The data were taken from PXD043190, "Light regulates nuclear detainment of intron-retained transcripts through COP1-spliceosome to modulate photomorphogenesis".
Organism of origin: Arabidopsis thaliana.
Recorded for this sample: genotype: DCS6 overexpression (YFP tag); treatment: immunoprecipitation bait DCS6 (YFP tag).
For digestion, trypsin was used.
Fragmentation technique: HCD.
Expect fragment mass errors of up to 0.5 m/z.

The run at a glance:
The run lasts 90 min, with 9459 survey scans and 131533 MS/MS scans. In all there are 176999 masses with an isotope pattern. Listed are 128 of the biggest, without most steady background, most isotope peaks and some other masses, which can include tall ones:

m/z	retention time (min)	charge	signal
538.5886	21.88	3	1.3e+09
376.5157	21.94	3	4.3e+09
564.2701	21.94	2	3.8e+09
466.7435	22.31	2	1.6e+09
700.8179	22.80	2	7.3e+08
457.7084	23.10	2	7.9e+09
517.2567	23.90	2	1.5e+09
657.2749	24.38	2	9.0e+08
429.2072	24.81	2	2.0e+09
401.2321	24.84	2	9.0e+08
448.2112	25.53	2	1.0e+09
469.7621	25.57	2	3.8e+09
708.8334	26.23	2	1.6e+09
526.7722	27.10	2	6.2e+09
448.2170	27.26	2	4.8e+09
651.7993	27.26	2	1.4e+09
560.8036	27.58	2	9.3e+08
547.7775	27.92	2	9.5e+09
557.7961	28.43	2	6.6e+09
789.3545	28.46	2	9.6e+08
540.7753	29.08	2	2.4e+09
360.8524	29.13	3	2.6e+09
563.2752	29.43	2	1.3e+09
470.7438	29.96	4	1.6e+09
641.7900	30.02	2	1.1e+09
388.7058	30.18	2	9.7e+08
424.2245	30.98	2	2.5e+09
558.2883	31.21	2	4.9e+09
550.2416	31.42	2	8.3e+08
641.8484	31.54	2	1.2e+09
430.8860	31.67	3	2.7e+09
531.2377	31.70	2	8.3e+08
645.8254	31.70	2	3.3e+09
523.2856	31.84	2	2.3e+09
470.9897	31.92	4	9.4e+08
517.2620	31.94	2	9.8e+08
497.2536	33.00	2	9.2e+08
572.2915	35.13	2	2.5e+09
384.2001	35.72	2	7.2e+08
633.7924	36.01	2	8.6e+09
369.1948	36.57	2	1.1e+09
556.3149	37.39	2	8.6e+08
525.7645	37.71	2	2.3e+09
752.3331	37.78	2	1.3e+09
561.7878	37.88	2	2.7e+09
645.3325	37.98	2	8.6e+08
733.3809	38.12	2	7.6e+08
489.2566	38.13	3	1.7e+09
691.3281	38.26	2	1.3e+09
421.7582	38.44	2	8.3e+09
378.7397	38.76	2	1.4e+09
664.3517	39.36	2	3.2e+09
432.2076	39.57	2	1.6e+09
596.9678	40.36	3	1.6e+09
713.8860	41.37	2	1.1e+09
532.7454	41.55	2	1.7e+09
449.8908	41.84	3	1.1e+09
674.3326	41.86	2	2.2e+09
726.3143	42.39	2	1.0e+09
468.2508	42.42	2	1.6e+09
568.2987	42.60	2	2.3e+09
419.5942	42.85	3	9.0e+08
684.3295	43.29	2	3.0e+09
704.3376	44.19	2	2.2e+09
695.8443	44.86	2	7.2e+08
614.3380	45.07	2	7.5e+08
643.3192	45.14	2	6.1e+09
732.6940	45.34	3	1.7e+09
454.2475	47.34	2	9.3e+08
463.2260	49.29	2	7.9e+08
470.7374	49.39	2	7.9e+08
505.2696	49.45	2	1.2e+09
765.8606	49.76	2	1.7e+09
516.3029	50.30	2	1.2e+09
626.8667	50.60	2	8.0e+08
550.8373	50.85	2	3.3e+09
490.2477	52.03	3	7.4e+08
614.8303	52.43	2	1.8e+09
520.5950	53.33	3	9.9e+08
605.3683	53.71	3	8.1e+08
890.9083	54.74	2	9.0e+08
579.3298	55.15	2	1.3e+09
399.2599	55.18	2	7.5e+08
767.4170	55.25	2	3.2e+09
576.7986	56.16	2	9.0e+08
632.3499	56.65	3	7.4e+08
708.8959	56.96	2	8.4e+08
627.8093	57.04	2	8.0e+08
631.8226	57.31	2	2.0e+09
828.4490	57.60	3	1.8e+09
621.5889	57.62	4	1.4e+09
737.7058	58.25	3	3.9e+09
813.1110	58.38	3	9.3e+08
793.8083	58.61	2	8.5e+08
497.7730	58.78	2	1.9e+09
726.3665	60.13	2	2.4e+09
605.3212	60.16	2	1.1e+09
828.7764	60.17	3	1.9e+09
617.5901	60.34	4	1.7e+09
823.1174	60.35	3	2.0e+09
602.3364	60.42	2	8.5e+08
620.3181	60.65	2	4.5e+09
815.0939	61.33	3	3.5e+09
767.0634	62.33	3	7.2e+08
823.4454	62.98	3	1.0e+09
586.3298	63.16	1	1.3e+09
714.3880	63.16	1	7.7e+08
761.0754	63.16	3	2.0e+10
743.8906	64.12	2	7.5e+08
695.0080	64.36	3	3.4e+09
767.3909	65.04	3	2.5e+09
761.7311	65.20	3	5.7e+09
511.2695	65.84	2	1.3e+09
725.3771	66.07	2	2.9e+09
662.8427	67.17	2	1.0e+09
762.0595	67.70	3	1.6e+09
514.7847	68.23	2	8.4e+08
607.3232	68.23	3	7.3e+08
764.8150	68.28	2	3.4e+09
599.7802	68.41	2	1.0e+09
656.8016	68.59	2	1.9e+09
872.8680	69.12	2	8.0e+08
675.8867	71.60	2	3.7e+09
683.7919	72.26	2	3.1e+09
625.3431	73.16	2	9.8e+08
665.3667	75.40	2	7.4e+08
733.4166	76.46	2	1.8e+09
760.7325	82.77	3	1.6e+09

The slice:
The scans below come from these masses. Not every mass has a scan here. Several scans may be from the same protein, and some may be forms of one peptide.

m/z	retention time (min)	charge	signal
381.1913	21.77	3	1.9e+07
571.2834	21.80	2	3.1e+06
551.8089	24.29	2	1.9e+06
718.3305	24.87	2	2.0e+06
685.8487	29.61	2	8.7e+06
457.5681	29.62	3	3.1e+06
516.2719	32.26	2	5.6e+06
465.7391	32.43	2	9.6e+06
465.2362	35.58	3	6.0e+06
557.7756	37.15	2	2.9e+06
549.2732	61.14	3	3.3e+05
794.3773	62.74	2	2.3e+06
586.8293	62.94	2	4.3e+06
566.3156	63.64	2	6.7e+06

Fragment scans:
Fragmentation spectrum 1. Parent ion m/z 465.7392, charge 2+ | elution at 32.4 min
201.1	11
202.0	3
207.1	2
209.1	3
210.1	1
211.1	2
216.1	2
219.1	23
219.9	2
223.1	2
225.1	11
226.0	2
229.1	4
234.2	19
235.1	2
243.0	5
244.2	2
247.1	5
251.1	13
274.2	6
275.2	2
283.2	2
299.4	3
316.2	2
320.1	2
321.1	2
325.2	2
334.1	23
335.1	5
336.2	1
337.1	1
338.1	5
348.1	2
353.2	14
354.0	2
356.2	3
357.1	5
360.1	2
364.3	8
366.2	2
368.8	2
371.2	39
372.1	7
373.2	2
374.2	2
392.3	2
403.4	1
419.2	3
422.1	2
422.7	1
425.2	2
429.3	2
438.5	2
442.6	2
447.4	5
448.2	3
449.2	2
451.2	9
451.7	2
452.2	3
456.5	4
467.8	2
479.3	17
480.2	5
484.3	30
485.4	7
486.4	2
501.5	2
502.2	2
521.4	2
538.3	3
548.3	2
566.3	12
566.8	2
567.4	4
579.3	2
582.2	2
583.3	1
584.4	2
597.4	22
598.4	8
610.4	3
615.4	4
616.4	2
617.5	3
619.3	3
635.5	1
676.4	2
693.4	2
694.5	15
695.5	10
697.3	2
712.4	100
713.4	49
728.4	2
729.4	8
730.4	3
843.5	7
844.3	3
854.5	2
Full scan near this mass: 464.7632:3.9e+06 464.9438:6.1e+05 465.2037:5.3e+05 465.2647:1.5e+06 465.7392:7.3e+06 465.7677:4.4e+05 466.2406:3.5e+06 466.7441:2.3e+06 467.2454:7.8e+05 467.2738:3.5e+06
ID: SMDILHSK
Confidence: 0.99
Next best: none
From: Pre-mRNA-processing factor 19 homolog 2 (PRP19B, O22785) (or a close relative)
Fragment matches: b2-18 at 201.1 | b2 at 219.1 | y2 at 234.2 | b3-18 at 316.2 | b3 at 334.1 | y3-18 at 353.2 | y3 at 371.2 | y3 13C at 372.1 | a4 at 419.2 | y4 at 484.3 | y4 13C at 485.4 | y5 at 597.4 | y5 13C at 598.4 | y6-18 at 694.5 | y6 at 712.4 | y6 13C at 713.4 | y7 at 843.5 | y7 13C at 844.3

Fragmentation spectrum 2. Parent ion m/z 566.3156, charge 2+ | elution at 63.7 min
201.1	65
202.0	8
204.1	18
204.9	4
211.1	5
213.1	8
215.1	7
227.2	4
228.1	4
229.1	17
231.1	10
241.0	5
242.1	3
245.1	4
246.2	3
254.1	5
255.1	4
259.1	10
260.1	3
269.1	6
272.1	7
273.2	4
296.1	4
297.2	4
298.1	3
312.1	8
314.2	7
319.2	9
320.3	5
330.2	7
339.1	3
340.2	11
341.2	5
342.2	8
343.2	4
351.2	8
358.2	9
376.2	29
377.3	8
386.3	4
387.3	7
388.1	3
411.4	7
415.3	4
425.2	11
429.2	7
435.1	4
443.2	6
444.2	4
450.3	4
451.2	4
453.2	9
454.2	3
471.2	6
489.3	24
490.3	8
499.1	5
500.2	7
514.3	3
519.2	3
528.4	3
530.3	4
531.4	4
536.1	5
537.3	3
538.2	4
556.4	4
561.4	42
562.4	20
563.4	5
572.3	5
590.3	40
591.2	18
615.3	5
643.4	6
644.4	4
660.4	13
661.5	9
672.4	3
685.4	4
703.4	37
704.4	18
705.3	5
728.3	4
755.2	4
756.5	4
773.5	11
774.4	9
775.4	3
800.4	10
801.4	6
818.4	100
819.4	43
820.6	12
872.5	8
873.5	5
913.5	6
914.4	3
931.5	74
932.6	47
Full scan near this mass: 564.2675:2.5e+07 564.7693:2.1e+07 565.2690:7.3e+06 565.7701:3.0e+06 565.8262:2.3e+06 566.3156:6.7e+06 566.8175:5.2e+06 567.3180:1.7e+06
ID: SLIDLTLGDGK
Confidence: 0.99
Next best: none
From: P-loop containing nucleoside triphosphate hydrolases superfamily protein (PDE318, A0A1P8AP72)
Fragment matches: b2 at 201.1 | y2 at 204.1 | b3 at 314.2 | y3 at 319.2 | y4-18 at 358.2 | y4 at 376.2 | y4 13C at 377.3 | b4 at 429.2 | y5 at 489.3 | y5 13C at 490.3 | y6-18 at 572.3 | y6 at 590.3 | y6 13C at 591.2 | b6 at 643.4 | y7-18 at 685.4 | y7 at 703.4 | y7 13C at 704.4 | b7 at 756.5 | y8-18 at 800.4 | y8 at 818.4 | y8 13C at 819.4 | y9-18 at 913.5 | y9 at 931.5 | y9 13C at 932.6

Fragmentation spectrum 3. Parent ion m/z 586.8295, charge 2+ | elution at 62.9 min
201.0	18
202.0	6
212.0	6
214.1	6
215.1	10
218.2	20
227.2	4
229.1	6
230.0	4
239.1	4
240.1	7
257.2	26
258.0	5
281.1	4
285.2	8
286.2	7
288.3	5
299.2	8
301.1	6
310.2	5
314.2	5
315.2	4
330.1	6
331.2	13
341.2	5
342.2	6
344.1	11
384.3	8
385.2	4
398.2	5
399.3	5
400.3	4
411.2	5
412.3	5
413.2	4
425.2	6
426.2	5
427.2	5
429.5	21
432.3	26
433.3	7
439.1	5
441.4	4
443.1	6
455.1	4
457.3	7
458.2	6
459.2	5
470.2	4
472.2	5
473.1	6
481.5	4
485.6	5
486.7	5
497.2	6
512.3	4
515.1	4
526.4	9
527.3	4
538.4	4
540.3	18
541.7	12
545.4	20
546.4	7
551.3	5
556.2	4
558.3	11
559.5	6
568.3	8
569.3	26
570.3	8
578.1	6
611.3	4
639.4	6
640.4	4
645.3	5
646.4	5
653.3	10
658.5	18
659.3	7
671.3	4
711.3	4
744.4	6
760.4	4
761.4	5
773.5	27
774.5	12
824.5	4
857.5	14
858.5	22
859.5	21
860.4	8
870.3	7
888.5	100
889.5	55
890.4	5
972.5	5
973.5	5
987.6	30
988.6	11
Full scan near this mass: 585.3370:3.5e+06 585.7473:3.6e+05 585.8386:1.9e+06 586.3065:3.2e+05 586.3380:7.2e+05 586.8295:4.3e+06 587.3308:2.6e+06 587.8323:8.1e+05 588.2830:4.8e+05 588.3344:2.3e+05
ID: GGAVDDLLTIAK
Confidence: 0.99
Next best: none
From: P-loop containing nucleoside triphosphate hydrolases superfamily protein (PDE318, A0A1P8AP72)
Fragment matches: y2 at 218.2 | a4 at 257.2 | b4 at 285.2 | y3-17 at 314.2 | y3 at 331.2 | y4 at 432.3 | y4 13C at 433.3 | b6-18 at 497.2 | b6 at 515.1 | y5 at 545.4 | y5 13C at 546.4 | y11^2 at 558.3 | y6 at 658.5 | y6 13C at 659.3 | y7 at 773.5 | y7 13C at 774.5 | y8 at 888.5 | y8 13C at 889.5 | y9 at 987.6 | y9 13C at 988.6

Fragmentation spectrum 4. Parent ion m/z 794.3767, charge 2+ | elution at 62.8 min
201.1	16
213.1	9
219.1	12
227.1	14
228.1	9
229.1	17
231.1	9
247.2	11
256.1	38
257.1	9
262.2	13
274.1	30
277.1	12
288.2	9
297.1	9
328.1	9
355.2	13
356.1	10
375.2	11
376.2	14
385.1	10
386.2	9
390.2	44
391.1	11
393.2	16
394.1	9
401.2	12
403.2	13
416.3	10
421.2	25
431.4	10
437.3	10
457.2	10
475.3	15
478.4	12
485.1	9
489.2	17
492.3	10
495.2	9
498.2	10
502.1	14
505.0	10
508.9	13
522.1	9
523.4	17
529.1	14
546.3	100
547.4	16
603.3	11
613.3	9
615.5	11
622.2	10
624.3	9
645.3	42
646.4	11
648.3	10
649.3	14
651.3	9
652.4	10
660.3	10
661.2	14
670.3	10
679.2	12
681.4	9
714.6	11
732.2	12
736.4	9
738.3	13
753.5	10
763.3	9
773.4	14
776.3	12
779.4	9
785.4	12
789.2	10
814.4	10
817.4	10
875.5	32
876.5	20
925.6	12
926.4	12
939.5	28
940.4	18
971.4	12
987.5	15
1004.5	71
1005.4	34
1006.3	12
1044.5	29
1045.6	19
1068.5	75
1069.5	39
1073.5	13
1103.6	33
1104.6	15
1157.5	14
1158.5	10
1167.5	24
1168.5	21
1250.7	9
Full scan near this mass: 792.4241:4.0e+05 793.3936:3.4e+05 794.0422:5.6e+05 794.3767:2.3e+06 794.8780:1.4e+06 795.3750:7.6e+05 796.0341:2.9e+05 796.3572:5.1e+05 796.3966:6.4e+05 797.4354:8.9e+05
ID: GSEFVEM(ox)FVGVGASR
Confidence: 0.99
Next best: none
From: ATP-dependent zinc metalloprotease FTSH 2, chloroplastic (FTSH2, O80860) (or a close relative)
Fragment matches: b3-18 at 256.1 | y2 at 262.2 | b3 at 274.1 | y4 at 390.2 | y4 13C at 391.1 | b4-18 at 403.2 | b4 at 421.2 | y5 at 489.2 | b5-18 at 502.1 | y6 at 546.3 | y6 13C at 547.4 | y7 at 645.3 | y7 13C at 646.4 | b6 at 649.3 | precursor-18^2 at 785.4 | y9 at 939.5 | y9 13C at 940.4 | y10 at 1068.5 | y10 13C at 1069.5

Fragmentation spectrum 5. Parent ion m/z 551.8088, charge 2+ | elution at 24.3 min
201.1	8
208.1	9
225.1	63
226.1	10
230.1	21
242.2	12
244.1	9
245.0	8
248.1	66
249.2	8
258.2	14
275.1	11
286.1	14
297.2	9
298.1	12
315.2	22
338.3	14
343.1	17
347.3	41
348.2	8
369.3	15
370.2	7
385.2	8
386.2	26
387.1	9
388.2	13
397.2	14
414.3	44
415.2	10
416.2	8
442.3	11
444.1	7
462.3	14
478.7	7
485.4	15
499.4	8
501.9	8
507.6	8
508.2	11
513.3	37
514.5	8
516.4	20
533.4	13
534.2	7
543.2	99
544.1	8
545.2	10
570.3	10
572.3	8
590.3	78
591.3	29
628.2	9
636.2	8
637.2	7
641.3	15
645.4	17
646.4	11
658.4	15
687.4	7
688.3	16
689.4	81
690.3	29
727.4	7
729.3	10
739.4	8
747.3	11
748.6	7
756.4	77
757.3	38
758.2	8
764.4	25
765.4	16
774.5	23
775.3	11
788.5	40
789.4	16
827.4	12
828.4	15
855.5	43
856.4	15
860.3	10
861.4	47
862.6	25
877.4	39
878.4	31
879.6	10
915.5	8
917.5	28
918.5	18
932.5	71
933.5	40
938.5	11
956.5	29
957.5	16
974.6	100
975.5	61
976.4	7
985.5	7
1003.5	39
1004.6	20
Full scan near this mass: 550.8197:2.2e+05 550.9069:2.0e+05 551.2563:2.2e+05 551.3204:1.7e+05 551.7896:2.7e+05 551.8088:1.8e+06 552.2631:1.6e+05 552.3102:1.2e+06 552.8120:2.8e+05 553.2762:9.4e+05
ID: KGEVVGADVTK
Confidence: 0.99
Next best: none
From: Thioredoxin O1, mitochondrial (At2g35010, O64764)
Fragment matches: y2-18 at 230.1 | y2 at 248.1 | b3-18 at 297.2 | b3-17 at 298.1 | b3 at 315.2 | y3 at 347.3 | a4 at 386.2 | b4-17 at 397.2 | b4 at 414.3 | b4 13C at 415.2 | y4 at 462.3 | b5 at 513.3 | b5 13C at 514.5 | y5 at 533.4 | precursor-18^2 at 543.2 | b6 at 570.3 | y6-18 at 572.3 | y6 at 590.3 | y6 13C at 591.3 | b7 at 641.3 | y7 at 689.4 | y7 13C at 690.3 | b8-17 at 739.4 | b8 at 756.4 | b8 13C at 757.3 | y8 at 788.5 | y8 13C at 789.4 | b9 at 855.5 | b9 13C at 856.4 | y9 at 917.5 | y9 13C at 918.5 | b10-18 at 938.5 | b10 at 956.5 | y10 at 974.6 | y10 13C at 975.5

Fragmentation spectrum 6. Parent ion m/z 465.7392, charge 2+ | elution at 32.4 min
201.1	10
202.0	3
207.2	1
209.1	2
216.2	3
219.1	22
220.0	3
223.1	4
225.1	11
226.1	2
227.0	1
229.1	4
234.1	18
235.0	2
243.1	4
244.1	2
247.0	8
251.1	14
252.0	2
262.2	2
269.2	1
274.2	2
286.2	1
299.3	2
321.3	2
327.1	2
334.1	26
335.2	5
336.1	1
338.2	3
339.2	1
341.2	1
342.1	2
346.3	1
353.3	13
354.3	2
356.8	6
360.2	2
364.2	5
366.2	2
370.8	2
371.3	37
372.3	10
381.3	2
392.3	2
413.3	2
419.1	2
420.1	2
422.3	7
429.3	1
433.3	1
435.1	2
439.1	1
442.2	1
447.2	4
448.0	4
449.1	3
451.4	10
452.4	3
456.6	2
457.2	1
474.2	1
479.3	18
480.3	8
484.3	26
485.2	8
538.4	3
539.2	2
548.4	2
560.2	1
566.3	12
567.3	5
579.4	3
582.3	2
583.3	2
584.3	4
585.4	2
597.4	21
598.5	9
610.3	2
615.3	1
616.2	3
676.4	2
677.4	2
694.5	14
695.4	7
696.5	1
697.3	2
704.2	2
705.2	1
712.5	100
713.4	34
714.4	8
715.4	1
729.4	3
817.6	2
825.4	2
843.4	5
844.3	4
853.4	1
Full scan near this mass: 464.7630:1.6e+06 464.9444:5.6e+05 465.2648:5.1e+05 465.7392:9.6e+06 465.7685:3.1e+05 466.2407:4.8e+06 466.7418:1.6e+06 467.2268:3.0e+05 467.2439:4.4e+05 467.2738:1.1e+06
Same precursor as scan 1 and at about the same time. Recurring here: that scan's b2, b3, y2, y3, y4, y5, y6 and y7.
ID: SMDILHSK
Confidence: 0.99
Next best: none
From: Pre-mRNA-processing factor 19 homolog 2 (PRP19B, O22785) (or a close relative)
Fragment matches: b2-18 at 201.1 | y2-18 at 216.2 | b2 at 219.1 | y2 at 234.1 | b3 at 334.1 | y3-18 at 353.3 | y3-18 13C at 354.3 | y6^2 at 356.8 | y3 at 371.3 | y3 13C at 372.3 | y7^2 at 422.3 | b4 at 447.2 | y4 at 484.3 | y4 13C at 485.2 | y5-18 at 579.4 | y5 at 597.4 | y5 13C at 598.5 | y6-18 at 694.5 | b6 at 697.3 | y6 at 712.5 | y6 13C at 713.4 | y7-18 at 825.4 | y7 at 843.4

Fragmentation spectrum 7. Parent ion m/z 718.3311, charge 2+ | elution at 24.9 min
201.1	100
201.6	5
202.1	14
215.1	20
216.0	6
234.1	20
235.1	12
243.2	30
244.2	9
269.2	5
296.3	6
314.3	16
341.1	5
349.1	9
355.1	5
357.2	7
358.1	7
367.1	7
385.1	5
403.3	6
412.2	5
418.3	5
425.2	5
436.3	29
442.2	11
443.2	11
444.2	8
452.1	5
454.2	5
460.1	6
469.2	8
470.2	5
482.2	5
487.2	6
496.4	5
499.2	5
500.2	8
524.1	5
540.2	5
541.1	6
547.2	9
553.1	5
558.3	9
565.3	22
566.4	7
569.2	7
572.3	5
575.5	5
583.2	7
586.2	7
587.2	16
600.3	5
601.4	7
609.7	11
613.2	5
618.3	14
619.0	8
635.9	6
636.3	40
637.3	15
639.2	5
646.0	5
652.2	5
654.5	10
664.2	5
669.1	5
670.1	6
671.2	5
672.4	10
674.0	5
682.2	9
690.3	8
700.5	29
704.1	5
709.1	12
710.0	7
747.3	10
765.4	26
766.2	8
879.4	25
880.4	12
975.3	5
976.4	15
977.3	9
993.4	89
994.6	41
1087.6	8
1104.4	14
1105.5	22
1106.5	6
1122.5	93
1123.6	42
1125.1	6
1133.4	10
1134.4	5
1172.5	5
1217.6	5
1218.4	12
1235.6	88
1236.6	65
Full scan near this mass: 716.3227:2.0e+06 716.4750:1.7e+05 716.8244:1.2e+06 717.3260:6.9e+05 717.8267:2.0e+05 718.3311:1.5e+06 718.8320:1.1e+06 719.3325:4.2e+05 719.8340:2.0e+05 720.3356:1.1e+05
ID: TVIENNEAESDSK
Confidence: 0.99
Next best: none
From: Protein NUCLEOLAR COMPLEX ASSOCIATED 4 (NOC4, F4IMH3)
Fragment matches: b2 at 201.1 | y2 at 234.1 | b3-18 at 296.3 | b3 at 314.3 | y3 at 349.1 | y4-18 at 418.3 | b4-18 at 425.2 | y4 at 436.3 | b4 at 443.2 | b5-17 at 540.2 | y5-18 at 547.2 | y5 at 565.3 | y5 13C at 566.4 | y6-18 or y11^2 at 618.3 | y6 at 636.3 | y6 13C at 637.3 | y7 at 765.4 | y7 13C at 766.2 | y8 at 879.4 | y8 13C at 880.4 | y9-17 at 976.4 | y9-17 13C at 977.3 | y9 at 993.4 | y9 13C at 994.6 | b10 at 1087.6 | y10-18 at 1104.4 | y10-17 at 1105.5 | y10-17 13C at 1106.5 | y10 at 1122.5 | y10 13C at 1123.6 | y11-18 at 1217.6 | y11 at 1235.6 | y11 13C at 1236.6

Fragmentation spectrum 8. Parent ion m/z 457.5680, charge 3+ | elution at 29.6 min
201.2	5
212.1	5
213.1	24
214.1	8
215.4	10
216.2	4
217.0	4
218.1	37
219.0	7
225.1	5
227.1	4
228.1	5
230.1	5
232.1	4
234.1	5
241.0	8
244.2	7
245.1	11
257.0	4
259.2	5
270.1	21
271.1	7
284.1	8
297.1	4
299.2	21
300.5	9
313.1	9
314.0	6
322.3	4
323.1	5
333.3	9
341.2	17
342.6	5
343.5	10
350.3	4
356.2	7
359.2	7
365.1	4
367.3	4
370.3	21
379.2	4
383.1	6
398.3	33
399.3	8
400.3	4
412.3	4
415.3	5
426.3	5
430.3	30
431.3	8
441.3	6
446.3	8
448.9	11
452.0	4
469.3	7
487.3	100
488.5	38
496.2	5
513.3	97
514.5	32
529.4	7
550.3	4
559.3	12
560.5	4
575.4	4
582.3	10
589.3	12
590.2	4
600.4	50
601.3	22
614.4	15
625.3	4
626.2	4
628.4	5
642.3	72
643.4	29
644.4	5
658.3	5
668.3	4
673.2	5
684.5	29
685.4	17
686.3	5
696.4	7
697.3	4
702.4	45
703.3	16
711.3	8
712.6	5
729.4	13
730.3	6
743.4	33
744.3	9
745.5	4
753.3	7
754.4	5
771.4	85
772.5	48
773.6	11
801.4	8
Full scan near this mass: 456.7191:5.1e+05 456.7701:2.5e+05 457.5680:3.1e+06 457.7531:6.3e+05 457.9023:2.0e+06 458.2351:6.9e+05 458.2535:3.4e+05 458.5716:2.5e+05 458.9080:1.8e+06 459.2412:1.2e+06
ID: RAAVDEELGPDAK
Confidence: 0.99
Next best: none
From: Pre-mRNA-processing factor 19 homolog 2 (PRP19B, O22785)
Fragment matches: y2 at 218.1 | b2 at 228.1 | b3 at 299.2 | y3 at 333.3 | a4 at 370.3 | b4 at 398.3 | b4 13C at 399.3 | y4 at 430.3 | y4 13C at 431.3 | y5 or y9^2 at 487.3 | b5 at 513.3 | y6 at 600.4 | y6 13C at 601.3 | b6 at 642.3 | b6 13C at 643.4 | y7 at 729.4 | y7 13C at 730.3 | b7 at 771.4 | b7 13C at 772.5

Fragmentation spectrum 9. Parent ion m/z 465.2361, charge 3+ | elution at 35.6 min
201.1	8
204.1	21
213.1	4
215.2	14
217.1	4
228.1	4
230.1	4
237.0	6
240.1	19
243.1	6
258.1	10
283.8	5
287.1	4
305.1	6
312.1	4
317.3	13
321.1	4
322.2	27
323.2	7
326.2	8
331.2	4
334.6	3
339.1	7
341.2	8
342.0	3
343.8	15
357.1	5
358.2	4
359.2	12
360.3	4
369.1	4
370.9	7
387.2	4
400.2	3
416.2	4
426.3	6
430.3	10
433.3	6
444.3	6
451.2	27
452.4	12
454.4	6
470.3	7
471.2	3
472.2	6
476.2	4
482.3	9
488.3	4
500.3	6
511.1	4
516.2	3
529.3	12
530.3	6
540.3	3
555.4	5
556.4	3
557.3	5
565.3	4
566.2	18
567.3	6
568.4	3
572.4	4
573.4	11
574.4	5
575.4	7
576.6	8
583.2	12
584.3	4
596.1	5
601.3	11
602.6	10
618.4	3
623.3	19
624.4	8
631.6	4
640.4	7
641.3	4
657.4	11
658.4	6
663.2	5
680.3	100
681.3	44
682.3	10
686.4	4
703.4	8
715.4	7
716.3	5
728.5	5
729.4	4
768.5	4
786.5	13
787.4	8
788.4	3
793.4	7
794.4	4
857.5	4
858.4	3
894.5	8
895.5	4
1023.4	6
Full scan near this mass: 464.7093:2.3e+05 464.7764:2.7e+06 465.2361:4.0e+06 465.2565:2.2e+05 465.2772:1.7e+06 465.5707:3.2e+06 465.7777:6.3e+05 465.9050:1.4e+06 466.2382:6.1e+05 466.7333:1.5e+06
ID: LEKETIGGDEFR
Confidence: 0.99
Next best: none
From: ATP-dependent zinc metalloprotease FTSH 2, chloroplastic (FTSH2, O80860)
Fragment matches: a2 at 215.2 | b2 at 243.1 | y2 at 322.2 | y3 at 451.2 | b4-18 at 482.3 | b4 at 500.3 | y4 at 566.2 | y4 13C at 567.3 | a5 at 573.4 | y10^2 at 576.6 | b5-18 at 583.2 | b5 at 601.3 | y5 at 623.3 | y5 13C at 624.4 | y6 at 680.3 | y6 13C at 681.3 | y7 at 793.4 | y7 13C at 794.4 | y8 at 894.5 | y8 13C at 895.5

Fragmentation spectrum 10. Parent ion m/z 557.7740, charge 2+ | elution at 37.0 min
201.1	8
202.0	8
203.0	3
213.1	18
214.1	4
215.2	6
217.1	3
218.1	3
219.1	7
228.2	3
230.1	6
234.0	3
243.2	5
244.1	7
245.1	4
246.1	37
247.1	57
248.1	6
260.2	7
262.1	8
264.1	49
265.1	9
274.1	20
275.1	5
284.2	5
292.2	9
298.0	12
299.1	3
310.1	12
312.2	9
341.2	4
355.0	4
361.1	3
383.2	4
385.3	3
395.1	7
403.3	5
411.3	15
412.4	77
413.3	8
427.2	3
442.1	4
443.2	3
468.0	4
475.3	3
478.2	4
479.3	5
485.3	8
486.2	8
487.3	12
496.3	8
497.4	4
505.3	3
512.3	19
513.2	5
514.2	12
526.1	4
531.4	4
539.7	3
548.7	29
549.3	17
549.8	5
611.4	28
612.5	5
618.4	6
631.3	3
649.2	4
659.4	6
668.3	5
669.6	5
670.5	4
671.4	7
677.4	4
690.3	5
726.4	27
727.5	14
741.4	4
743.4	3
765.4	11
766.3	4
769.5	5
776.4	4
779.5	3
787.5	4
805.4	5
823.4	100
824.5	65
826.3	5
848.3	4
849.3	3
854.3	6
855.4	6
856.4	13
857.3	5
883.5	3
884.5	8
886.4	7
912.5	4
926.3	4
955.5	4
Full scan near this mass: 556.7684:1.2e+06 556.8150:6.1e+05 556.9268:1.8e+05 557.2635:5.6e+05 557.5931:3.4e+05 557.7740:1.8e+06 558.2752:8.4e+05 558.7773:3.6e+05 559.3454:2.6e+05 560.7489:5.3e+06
ID: QYPDVTTYK
Confidence: 0.99
Next best: none
From: Thioredoxin O1, mitochondrial (At2g35010, O64764)
Fragment matches: a2 at 264.1 | b2-18 at 274.1 | b2 at 292.2 | y2 at 310.1 | y3 at 411.3 | y7^2 at 412.4 | b4-18 at 486.2 | b4-17 at 487.3 | y4 at 512.3 | y4 13C at 513.2 | precursor-18^2 at 548.7 | y5 at 611.4 | y5 13C at 612.5 | y6 at 726.4 | y6 13C at 727.5 | y7 at 823.4 | y7 13C at 824.5

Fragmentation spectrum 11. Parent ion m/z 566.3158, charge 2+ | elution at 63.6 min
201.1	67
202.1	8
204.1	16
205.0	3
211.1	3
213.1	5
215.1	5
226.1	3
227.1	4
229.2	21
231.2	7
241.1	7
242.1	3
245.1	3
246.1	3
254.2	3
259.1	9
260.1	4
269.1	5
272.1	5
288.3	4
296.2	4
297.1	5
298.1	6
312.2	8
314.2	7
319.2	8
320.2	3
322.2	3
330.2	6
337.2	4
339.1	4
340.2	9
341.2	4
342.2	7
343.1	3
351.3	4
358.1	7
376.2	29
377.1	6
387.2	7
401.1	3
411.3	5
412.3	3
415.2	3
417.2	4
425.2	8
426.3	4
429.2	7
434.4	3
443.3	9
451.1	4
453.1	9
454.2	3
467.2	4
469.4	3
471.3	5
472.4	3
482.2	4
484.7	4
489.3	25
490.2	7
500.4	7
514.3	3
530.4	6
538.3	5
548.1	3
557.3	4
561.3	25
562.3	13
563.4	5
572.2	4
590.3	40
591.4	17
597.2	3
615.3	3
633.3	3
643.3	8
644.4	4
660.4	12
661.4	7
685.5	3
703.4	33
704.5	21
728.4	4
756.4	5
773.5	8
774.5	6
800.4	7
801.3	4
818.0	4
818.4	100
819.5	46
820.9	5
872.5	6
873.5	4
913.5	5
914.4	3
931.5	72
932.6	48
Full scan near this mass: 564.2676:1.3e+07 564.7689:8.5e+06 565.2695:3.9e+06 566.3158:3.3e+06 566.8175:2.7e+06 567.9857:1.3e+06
Same precursor as scan 2 and at about the same time. The peaks in common include that scan's y2, y3, y4, y5, y6, y7, y8 and y9.
ID: SLIDLTLGDGK
Confidence: 0.99
Next best: none
From: P-loop containing nucleoside triphosphate hydrolases superfamily protein (PDE318, A0A1P8AP72)
Fragment matches: b2 at 201.1 | y2 at 204.1 | b3-18 at 296.2 | b3 at 314.2 | y3 at 319.2 | y4 at 376.2 | y4 13C at 377.1 | b4-18 at 411.3 | b4 at 429.2 | y5-18 at 471.3 | y5 at 489.3 | y5 13C at 490.2 | y6 at 590.3 | y6 13C at 591.4 | b6 at 643.3 | b6 13C at 644.4 | y7 at 703.4 | b7 at 756.4 | y8-18 at 800.4 | y8 at 818.4 | y8 13C at 819.5 | y9-18 at 913.5 | y9 at 931.5 | y9 13C at 932.6

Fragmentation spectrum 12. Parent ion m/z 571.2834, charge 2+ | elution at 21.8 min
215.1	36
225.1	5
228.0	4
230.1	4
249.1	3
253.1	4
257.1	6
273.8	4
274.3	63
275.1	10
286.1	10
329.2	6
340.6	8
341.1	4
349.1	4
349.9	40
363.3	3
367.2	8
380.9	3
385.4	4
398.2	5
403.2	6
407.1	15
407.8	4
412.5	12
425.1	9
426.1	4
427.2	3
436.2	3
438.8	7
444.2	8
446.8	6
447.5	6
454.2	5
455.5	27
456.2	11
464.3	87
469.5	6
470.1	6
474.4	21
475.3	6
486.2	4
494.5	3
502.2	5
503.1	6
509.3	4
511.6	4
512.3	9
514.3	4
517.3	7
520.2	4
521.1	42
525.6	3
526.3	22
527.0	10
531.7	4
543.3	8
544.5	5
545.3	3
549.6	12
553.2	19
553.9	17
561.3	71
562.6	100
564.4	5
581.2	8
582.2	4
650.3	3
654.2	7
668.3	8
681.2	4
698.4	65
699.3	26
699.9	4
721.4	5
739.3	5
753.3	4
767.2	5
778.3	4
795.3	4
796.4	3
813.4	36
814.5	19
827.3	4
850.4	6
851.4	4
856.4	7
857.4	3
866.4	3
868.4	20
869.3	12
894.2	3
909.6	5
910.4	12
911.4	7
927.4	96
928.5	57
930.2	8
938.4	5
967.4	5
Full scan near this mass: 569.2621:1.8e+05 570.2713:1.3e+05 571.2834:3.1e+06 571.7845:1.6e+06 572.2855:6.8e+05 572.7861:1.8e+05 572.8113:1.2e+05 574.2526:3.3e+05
ID: TLNDHSAEVR
Confidence: 0.99
Next best: none
From: Pre-mRNA-processing factor 19 homolog 2 (PRP19B, O22785)
Fragment matches: b2 at 215.1 | y2-17 at 257.1 | y2 at 274.3 | b3 at 329.2 | y6^2 at 349.9 | y3 at 403.2 | y7^2 at 407.1 | b4 at 444.2 | y8-18^2 at 455.5 | y8^2 at 464.3 | y4 at 474.4 | y4 13C at 475.3 | y9^2 at 521.1 | y5-18 at 543.3 | y5 at 561.3 | precursor-18^2 at 562.6 | b5 at 581.2 | b5 13C at 582.2 | b6-18 at 650.3 | b6 at 668.3 | y6 at 698.4 | y6 13C at 699.3 | b7-18 at 721.4 | b7 at 739.3 | y7 at 813.4 | y7 13C at 814.5 | b8-18 at 850.4 | b8 at 868.4 | b8 13C at 869.3 | y8-17 at 910.4 | y8-17 13C at 911.4 | y8 at 927.4 | y8 13C at 928.5 | b9 at 967.4

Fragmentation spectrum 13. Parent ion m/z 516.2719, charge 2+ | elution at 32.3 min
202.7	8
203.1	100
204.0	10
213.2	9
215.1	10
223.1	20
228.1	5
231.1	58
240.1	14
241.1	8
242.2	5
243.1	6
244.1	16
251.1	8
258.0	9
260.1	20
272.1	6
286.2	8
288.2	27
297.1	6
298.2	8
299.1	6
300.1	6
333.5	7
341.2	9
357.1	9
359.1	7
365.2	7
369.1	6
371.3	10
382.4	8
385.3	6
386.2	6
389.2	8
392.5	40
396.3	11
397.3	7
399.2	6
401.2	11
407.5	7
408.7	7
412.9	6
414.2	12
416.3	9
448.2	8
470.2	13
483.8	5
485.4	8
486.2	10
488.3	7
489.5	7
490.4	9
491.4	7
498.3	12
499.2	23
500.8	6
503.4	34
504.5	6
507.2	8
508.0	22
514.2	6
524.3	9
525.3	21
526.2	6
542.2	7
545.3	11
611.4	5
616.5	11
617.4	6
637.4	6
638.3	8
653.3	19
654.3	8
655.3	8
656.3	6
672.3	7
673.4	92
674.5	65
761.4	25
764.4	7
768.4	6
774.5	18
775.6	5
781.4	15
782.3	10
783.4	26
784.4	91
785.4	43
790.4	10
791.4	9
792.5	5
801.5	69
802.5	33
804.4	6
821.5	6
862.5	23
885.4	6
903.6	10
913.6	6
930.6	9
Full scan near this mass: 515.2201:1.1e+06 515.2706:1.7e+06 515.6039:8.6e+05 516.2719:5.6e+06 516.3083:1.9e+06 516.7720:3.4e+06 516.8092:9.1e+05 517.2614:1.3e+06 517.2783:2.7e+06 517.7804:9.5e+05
ID: TEQGLNELK
Confidence: 0.99
Next best: none
From: P-loop containing nucleoside triphosphate hydrolases superfamily protein (PDE318, A0A1P8AP72)
Fragment matches: a2 at 203.1 | b2-18 at 213.2 | b2 at 231.1 | y2 at 260.1 | b3-18 at 341.2 | b3 at 359.1 | y3-18 at 371.3 | y3 at 389.2 | b4-17 at 399.2 | y4 at 503.4 | y4 13C at 504.5 | precursor-18^2 at 507.2 | y5 at 616.5 | y6 at 673.4 | y7-18 at 783.4 | y7-17 at 784.4 | y7-17 13C at 785.4 | y7 at 801.5 | y7 13C at 802.5 | b8 at 885.4 | y8 at 930.6

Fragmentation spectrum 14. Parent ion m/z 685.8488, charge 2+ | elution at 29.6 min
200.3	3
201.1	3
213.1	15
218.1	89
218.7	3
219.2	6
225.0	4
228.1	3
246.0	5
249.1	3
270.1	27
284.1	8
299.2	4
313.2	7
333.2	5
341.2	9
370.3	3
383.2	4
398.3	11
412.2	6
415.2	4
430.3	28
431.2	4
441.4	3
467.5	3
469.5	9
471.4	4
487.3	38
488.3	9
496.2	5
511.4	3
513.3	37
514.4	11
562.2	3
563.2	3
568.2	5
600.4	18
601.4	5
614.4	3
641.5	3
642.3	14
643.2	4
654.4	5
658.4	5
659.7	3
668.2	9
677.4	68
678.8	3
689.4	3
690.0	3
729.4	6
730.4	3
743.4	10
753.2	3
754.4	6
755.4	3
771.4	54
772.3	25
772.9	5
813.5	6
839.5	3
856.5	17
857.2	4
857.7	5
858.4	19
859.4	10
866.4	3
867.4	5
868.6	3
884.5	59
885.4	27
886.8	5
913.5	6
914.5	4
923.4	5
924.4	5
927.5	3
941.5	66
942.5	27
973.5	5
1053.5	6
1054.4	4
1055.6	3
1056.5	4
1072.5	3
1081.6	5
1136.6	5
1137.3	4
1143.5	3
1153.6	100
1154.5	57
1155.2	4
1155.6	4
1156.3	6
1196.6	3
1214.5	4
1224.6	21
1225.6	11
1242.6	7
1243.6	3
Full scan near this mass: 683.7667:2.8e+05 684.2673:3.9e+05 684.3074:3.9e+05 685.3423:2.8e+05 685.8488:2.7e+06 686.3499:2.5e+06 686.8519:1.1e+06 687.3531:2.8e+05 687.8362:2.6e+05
Same neutral mass as scan 8, at another charge and at about the same time. Recurring here: scan 8's b5, b6, b7, y2, y3, y4, y6 and y7.
ID: RAAVDEELGPDAK
Confidence: 0.99
Next best: none
From: Pre-mRNA-processing factor 19 homolog 2 (PRP19B, O22785)
Fragment matches: y2 at 218.1 | b2 at 228.1 | b3 at 299.2 | y3 at 333.2 | a4 at 370.3 | b4 at 398.3 | y4-18 at 412.2 | y4 at 430.3 | y4 13C at 431.2 | y5 at 487.3 | y5 13C at 488.3 | b5-17 at 496.2 | b5 at 513.3 | b5 13C at 514.4 | y6 at 600.4 | y6 13C at 601.4 | b6 at 642.3 | b6 13C at 643.2 | y7 at 729.4 | y7 13C at 730.4 | a7 at 743.4 | b7-17 at 754.4 | b7-17 13C at 755.4 | b7 at 771.4 | b7 13C at 772.3 | a8 at 856.5 | y8 at 858.4 | y8 13C at 859.4 | b8-18 at 866.4 | b8-17 at 867.4 | b8-17 13C at 868.6 | b8 at 884.5 | b8 13C at 885.4 | b9-18 at 923.4 | b9 at 941.5 | b9 13C at 942.5 | y9 at 973.5 | y10 at 1072.5 | b11-17 at 1136.6 | y11 at 1143.5 | b11 at 1153.6 | b11 13C at 1154.5 | b12 at 1224.6 | b12 13C at 1225.6

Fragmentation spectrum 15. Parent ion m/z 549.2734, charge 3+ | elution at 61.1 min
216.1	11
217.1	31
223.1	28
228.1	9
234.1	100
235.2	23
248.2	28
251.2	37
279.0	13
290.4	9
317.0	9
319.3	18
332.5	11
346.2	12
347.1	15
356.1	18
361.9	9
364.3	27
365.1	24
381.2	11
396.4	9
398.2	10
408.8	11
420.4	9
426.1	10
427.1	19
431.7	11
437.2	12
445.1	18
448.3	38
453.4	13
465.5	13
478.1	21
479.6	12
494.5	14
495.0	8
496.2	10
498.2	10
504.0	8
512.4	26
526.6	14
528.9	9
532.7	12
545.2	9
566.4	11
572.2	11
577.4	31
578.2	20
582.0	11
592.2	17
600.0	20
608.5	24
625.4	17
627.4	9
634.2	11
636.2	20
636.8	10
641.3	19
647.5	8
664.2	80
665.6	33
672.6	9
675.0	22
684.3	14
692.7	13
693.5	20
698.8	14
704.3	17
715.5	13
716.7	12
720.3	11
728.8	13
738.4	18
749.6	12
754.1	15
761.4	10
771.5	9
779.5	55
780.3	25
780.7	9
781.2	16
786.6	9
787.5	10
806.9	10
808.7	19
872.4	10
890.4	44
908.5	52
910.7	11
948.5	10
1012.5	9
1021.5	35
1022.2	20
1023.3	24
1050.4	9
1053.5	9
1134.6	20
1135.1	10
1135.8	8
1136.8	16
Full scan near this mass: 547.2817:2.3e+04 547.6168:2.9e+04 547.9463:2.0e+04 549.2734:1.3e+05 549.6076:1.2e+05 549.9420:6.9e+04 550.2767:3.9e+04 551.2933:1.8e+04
ID: NFLHLLEDSEEATK
Confidence: 0.99
Next best: none
From: Nuclear-pore anchor (NUA, A4GSN8)
Fragment matches: a2 at 234.1 | y2 at 248.2 | y3 at 319.3 | y4 at 448.3 | b4 at 512.4 | y5 at 577.4 | b10^2 at 600.0 | b5 at 625.4 | y6 at 664.2 | b6 at 738.4 | y7 at 779.5 | y8 at 908.5 | y9 at 1021.5 | y10 at 1134.6

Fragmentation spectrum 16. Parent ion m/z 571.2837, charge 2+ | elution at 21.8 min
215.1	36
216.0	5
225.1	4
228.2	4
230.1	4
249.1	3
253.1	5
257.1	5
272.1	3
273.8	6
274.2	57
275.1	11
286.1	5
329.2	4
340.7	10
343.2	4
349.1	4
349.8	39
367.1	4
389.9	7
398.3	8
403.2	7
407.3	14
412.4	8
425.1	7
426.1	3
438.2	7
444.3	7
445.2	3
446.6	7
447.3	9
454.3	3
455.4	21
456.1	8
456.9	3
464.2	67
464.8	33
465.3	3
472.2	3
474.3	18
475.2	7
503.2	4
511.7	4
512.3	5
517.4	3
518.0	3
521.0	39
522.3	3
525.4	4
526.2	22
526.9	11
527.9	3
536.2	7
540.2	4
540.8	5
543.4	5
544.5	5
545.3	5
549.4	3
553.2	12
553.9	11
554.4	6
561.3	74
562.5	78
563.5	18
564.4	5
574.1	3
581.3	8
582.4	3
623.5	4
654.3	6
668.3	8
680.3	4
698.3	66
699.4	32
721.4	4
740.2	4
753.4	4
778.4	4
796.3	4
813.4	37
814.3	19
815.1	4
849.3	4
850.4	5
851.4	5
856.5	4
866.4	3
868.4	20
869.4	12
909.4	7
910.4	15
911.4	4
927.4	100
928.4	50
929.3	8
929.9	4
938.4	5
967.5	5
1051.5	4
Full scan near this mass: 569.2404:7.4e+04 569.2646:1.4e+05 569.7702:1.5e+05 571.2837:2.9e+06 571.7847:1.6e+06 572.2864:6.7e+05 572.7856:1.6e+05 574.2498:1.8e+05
Same precursor as scan 12 and at about the same time. Recurring here: scan 12's y5, y6, y6^2, y7, y7^2, y8, y8^2 and y9^2.
ID: TLNDHSAEVR
Confidence: 0.99
Next best: none
From: Pre-mRNA-processing factor 19 homolog 2 (PRP19B, O22785)
Fragment matches: b2 at 215.1 | y2 at 274.2 | b3 at 329.2 | y6-18^2 at 340.7 | y6^2 at 349.8 | y7-18^2 at 398.3 | y3 at 403.2 | y7^2 at 407.3 | b4 at 444.3 | y8-18^2 at 455.4 | y8^2 at 464.2 | y4 at 474.3 | y4 13C at 475.2 | y9^2 at 521.0 | y5-18 at 543.4 | a5 at 553.2 | y5 at 561.3 | precursor-18^2 at 562.5 | b5 at 581.3 | b5 13C at 582.4 | b6 at 668.3 | y6-18 at 680.3 | y6 at 698.3 | y6 13C at 699.4 | b7-18 at 721.4 | y7 at 813.4 | y7 13C at 814.3 | b8-18 at 850.4 | b8 at 868.4 | b8 13C at 869.4 | y8-18 at 909.4 | y8-17 at 910.4 | y8-17 13C at 911.4 | y8 at 927.4 | y8 13C at 928.4 | b9 at 967.5

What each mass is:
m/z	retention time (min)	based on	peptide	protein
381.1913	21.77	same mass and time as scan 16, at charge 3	TLNDHSAEVR	PRP19B
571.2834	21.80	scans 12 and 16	TLNDHSAEVR	PRP19B
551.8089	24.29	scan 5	KGEVVGADVTK	At2g35010
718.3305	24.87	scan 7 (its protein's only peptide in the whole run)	TVIENNEAESDSK	NOC4 (rests on one peptide)
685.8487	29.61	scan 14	RAAVDEELGPDAK	PRP19B
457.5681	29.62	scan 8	RAAVDEELGPDAK	PRP19B
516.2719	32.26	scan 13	TEQGLNELK	PDE318
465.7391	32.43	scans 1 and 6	SMDILHSK	PRP19B (or a close relative)
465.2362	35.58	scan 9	LEKETIGGDEFR	FTSH2
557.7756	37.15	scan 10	QYPDVTTYK	At2g35010
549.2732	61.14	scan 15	NFLHLLEDSEEATK	NUA
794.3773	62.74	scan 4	GSEFVEM(ox)FVGVGASR	FTSH2 (or a close relative)
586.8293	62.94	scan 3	GGAVDDLLTIAK	PDE318
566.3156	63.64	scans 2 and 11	SLIDLTLGDGK	PDE318

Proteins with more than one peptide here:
- Scans 1, 6, 8, 12, 14 and 16: 3 peptides of Pre-mRNA-processing factor 19 homolog 2 (PRP19B, O22785). These scans cover residues 154-166, 227-234 and 304-313 of its 525 residues. 1 of the peptides could also come from a close relative.
- Scans 2, 3, 11 and 13: 3 peptides of P-loop containing nucleoside triphosphate hydrolases superfamily protein (PDE318, A0A1P8AP72). These scans cover residues 197-207, 261-272 and 447-455 of its 482 residues.
- Scans 4 and 9: 2 peptides of ATP-dependent zinc metalloprotease FTSH 2, chloroplastic (FTSH2, O80860). These scans cover residues 293-307 and 652-663 of its 695 residues. 1 of the peptides could also come from a close relative.
- Scans 5 and 10: 2 peptides of Thioredoxin O1, mitochondrial (At2g35010, O64764). These scans cover residues 134-142 and 174-184 of its 194 residues.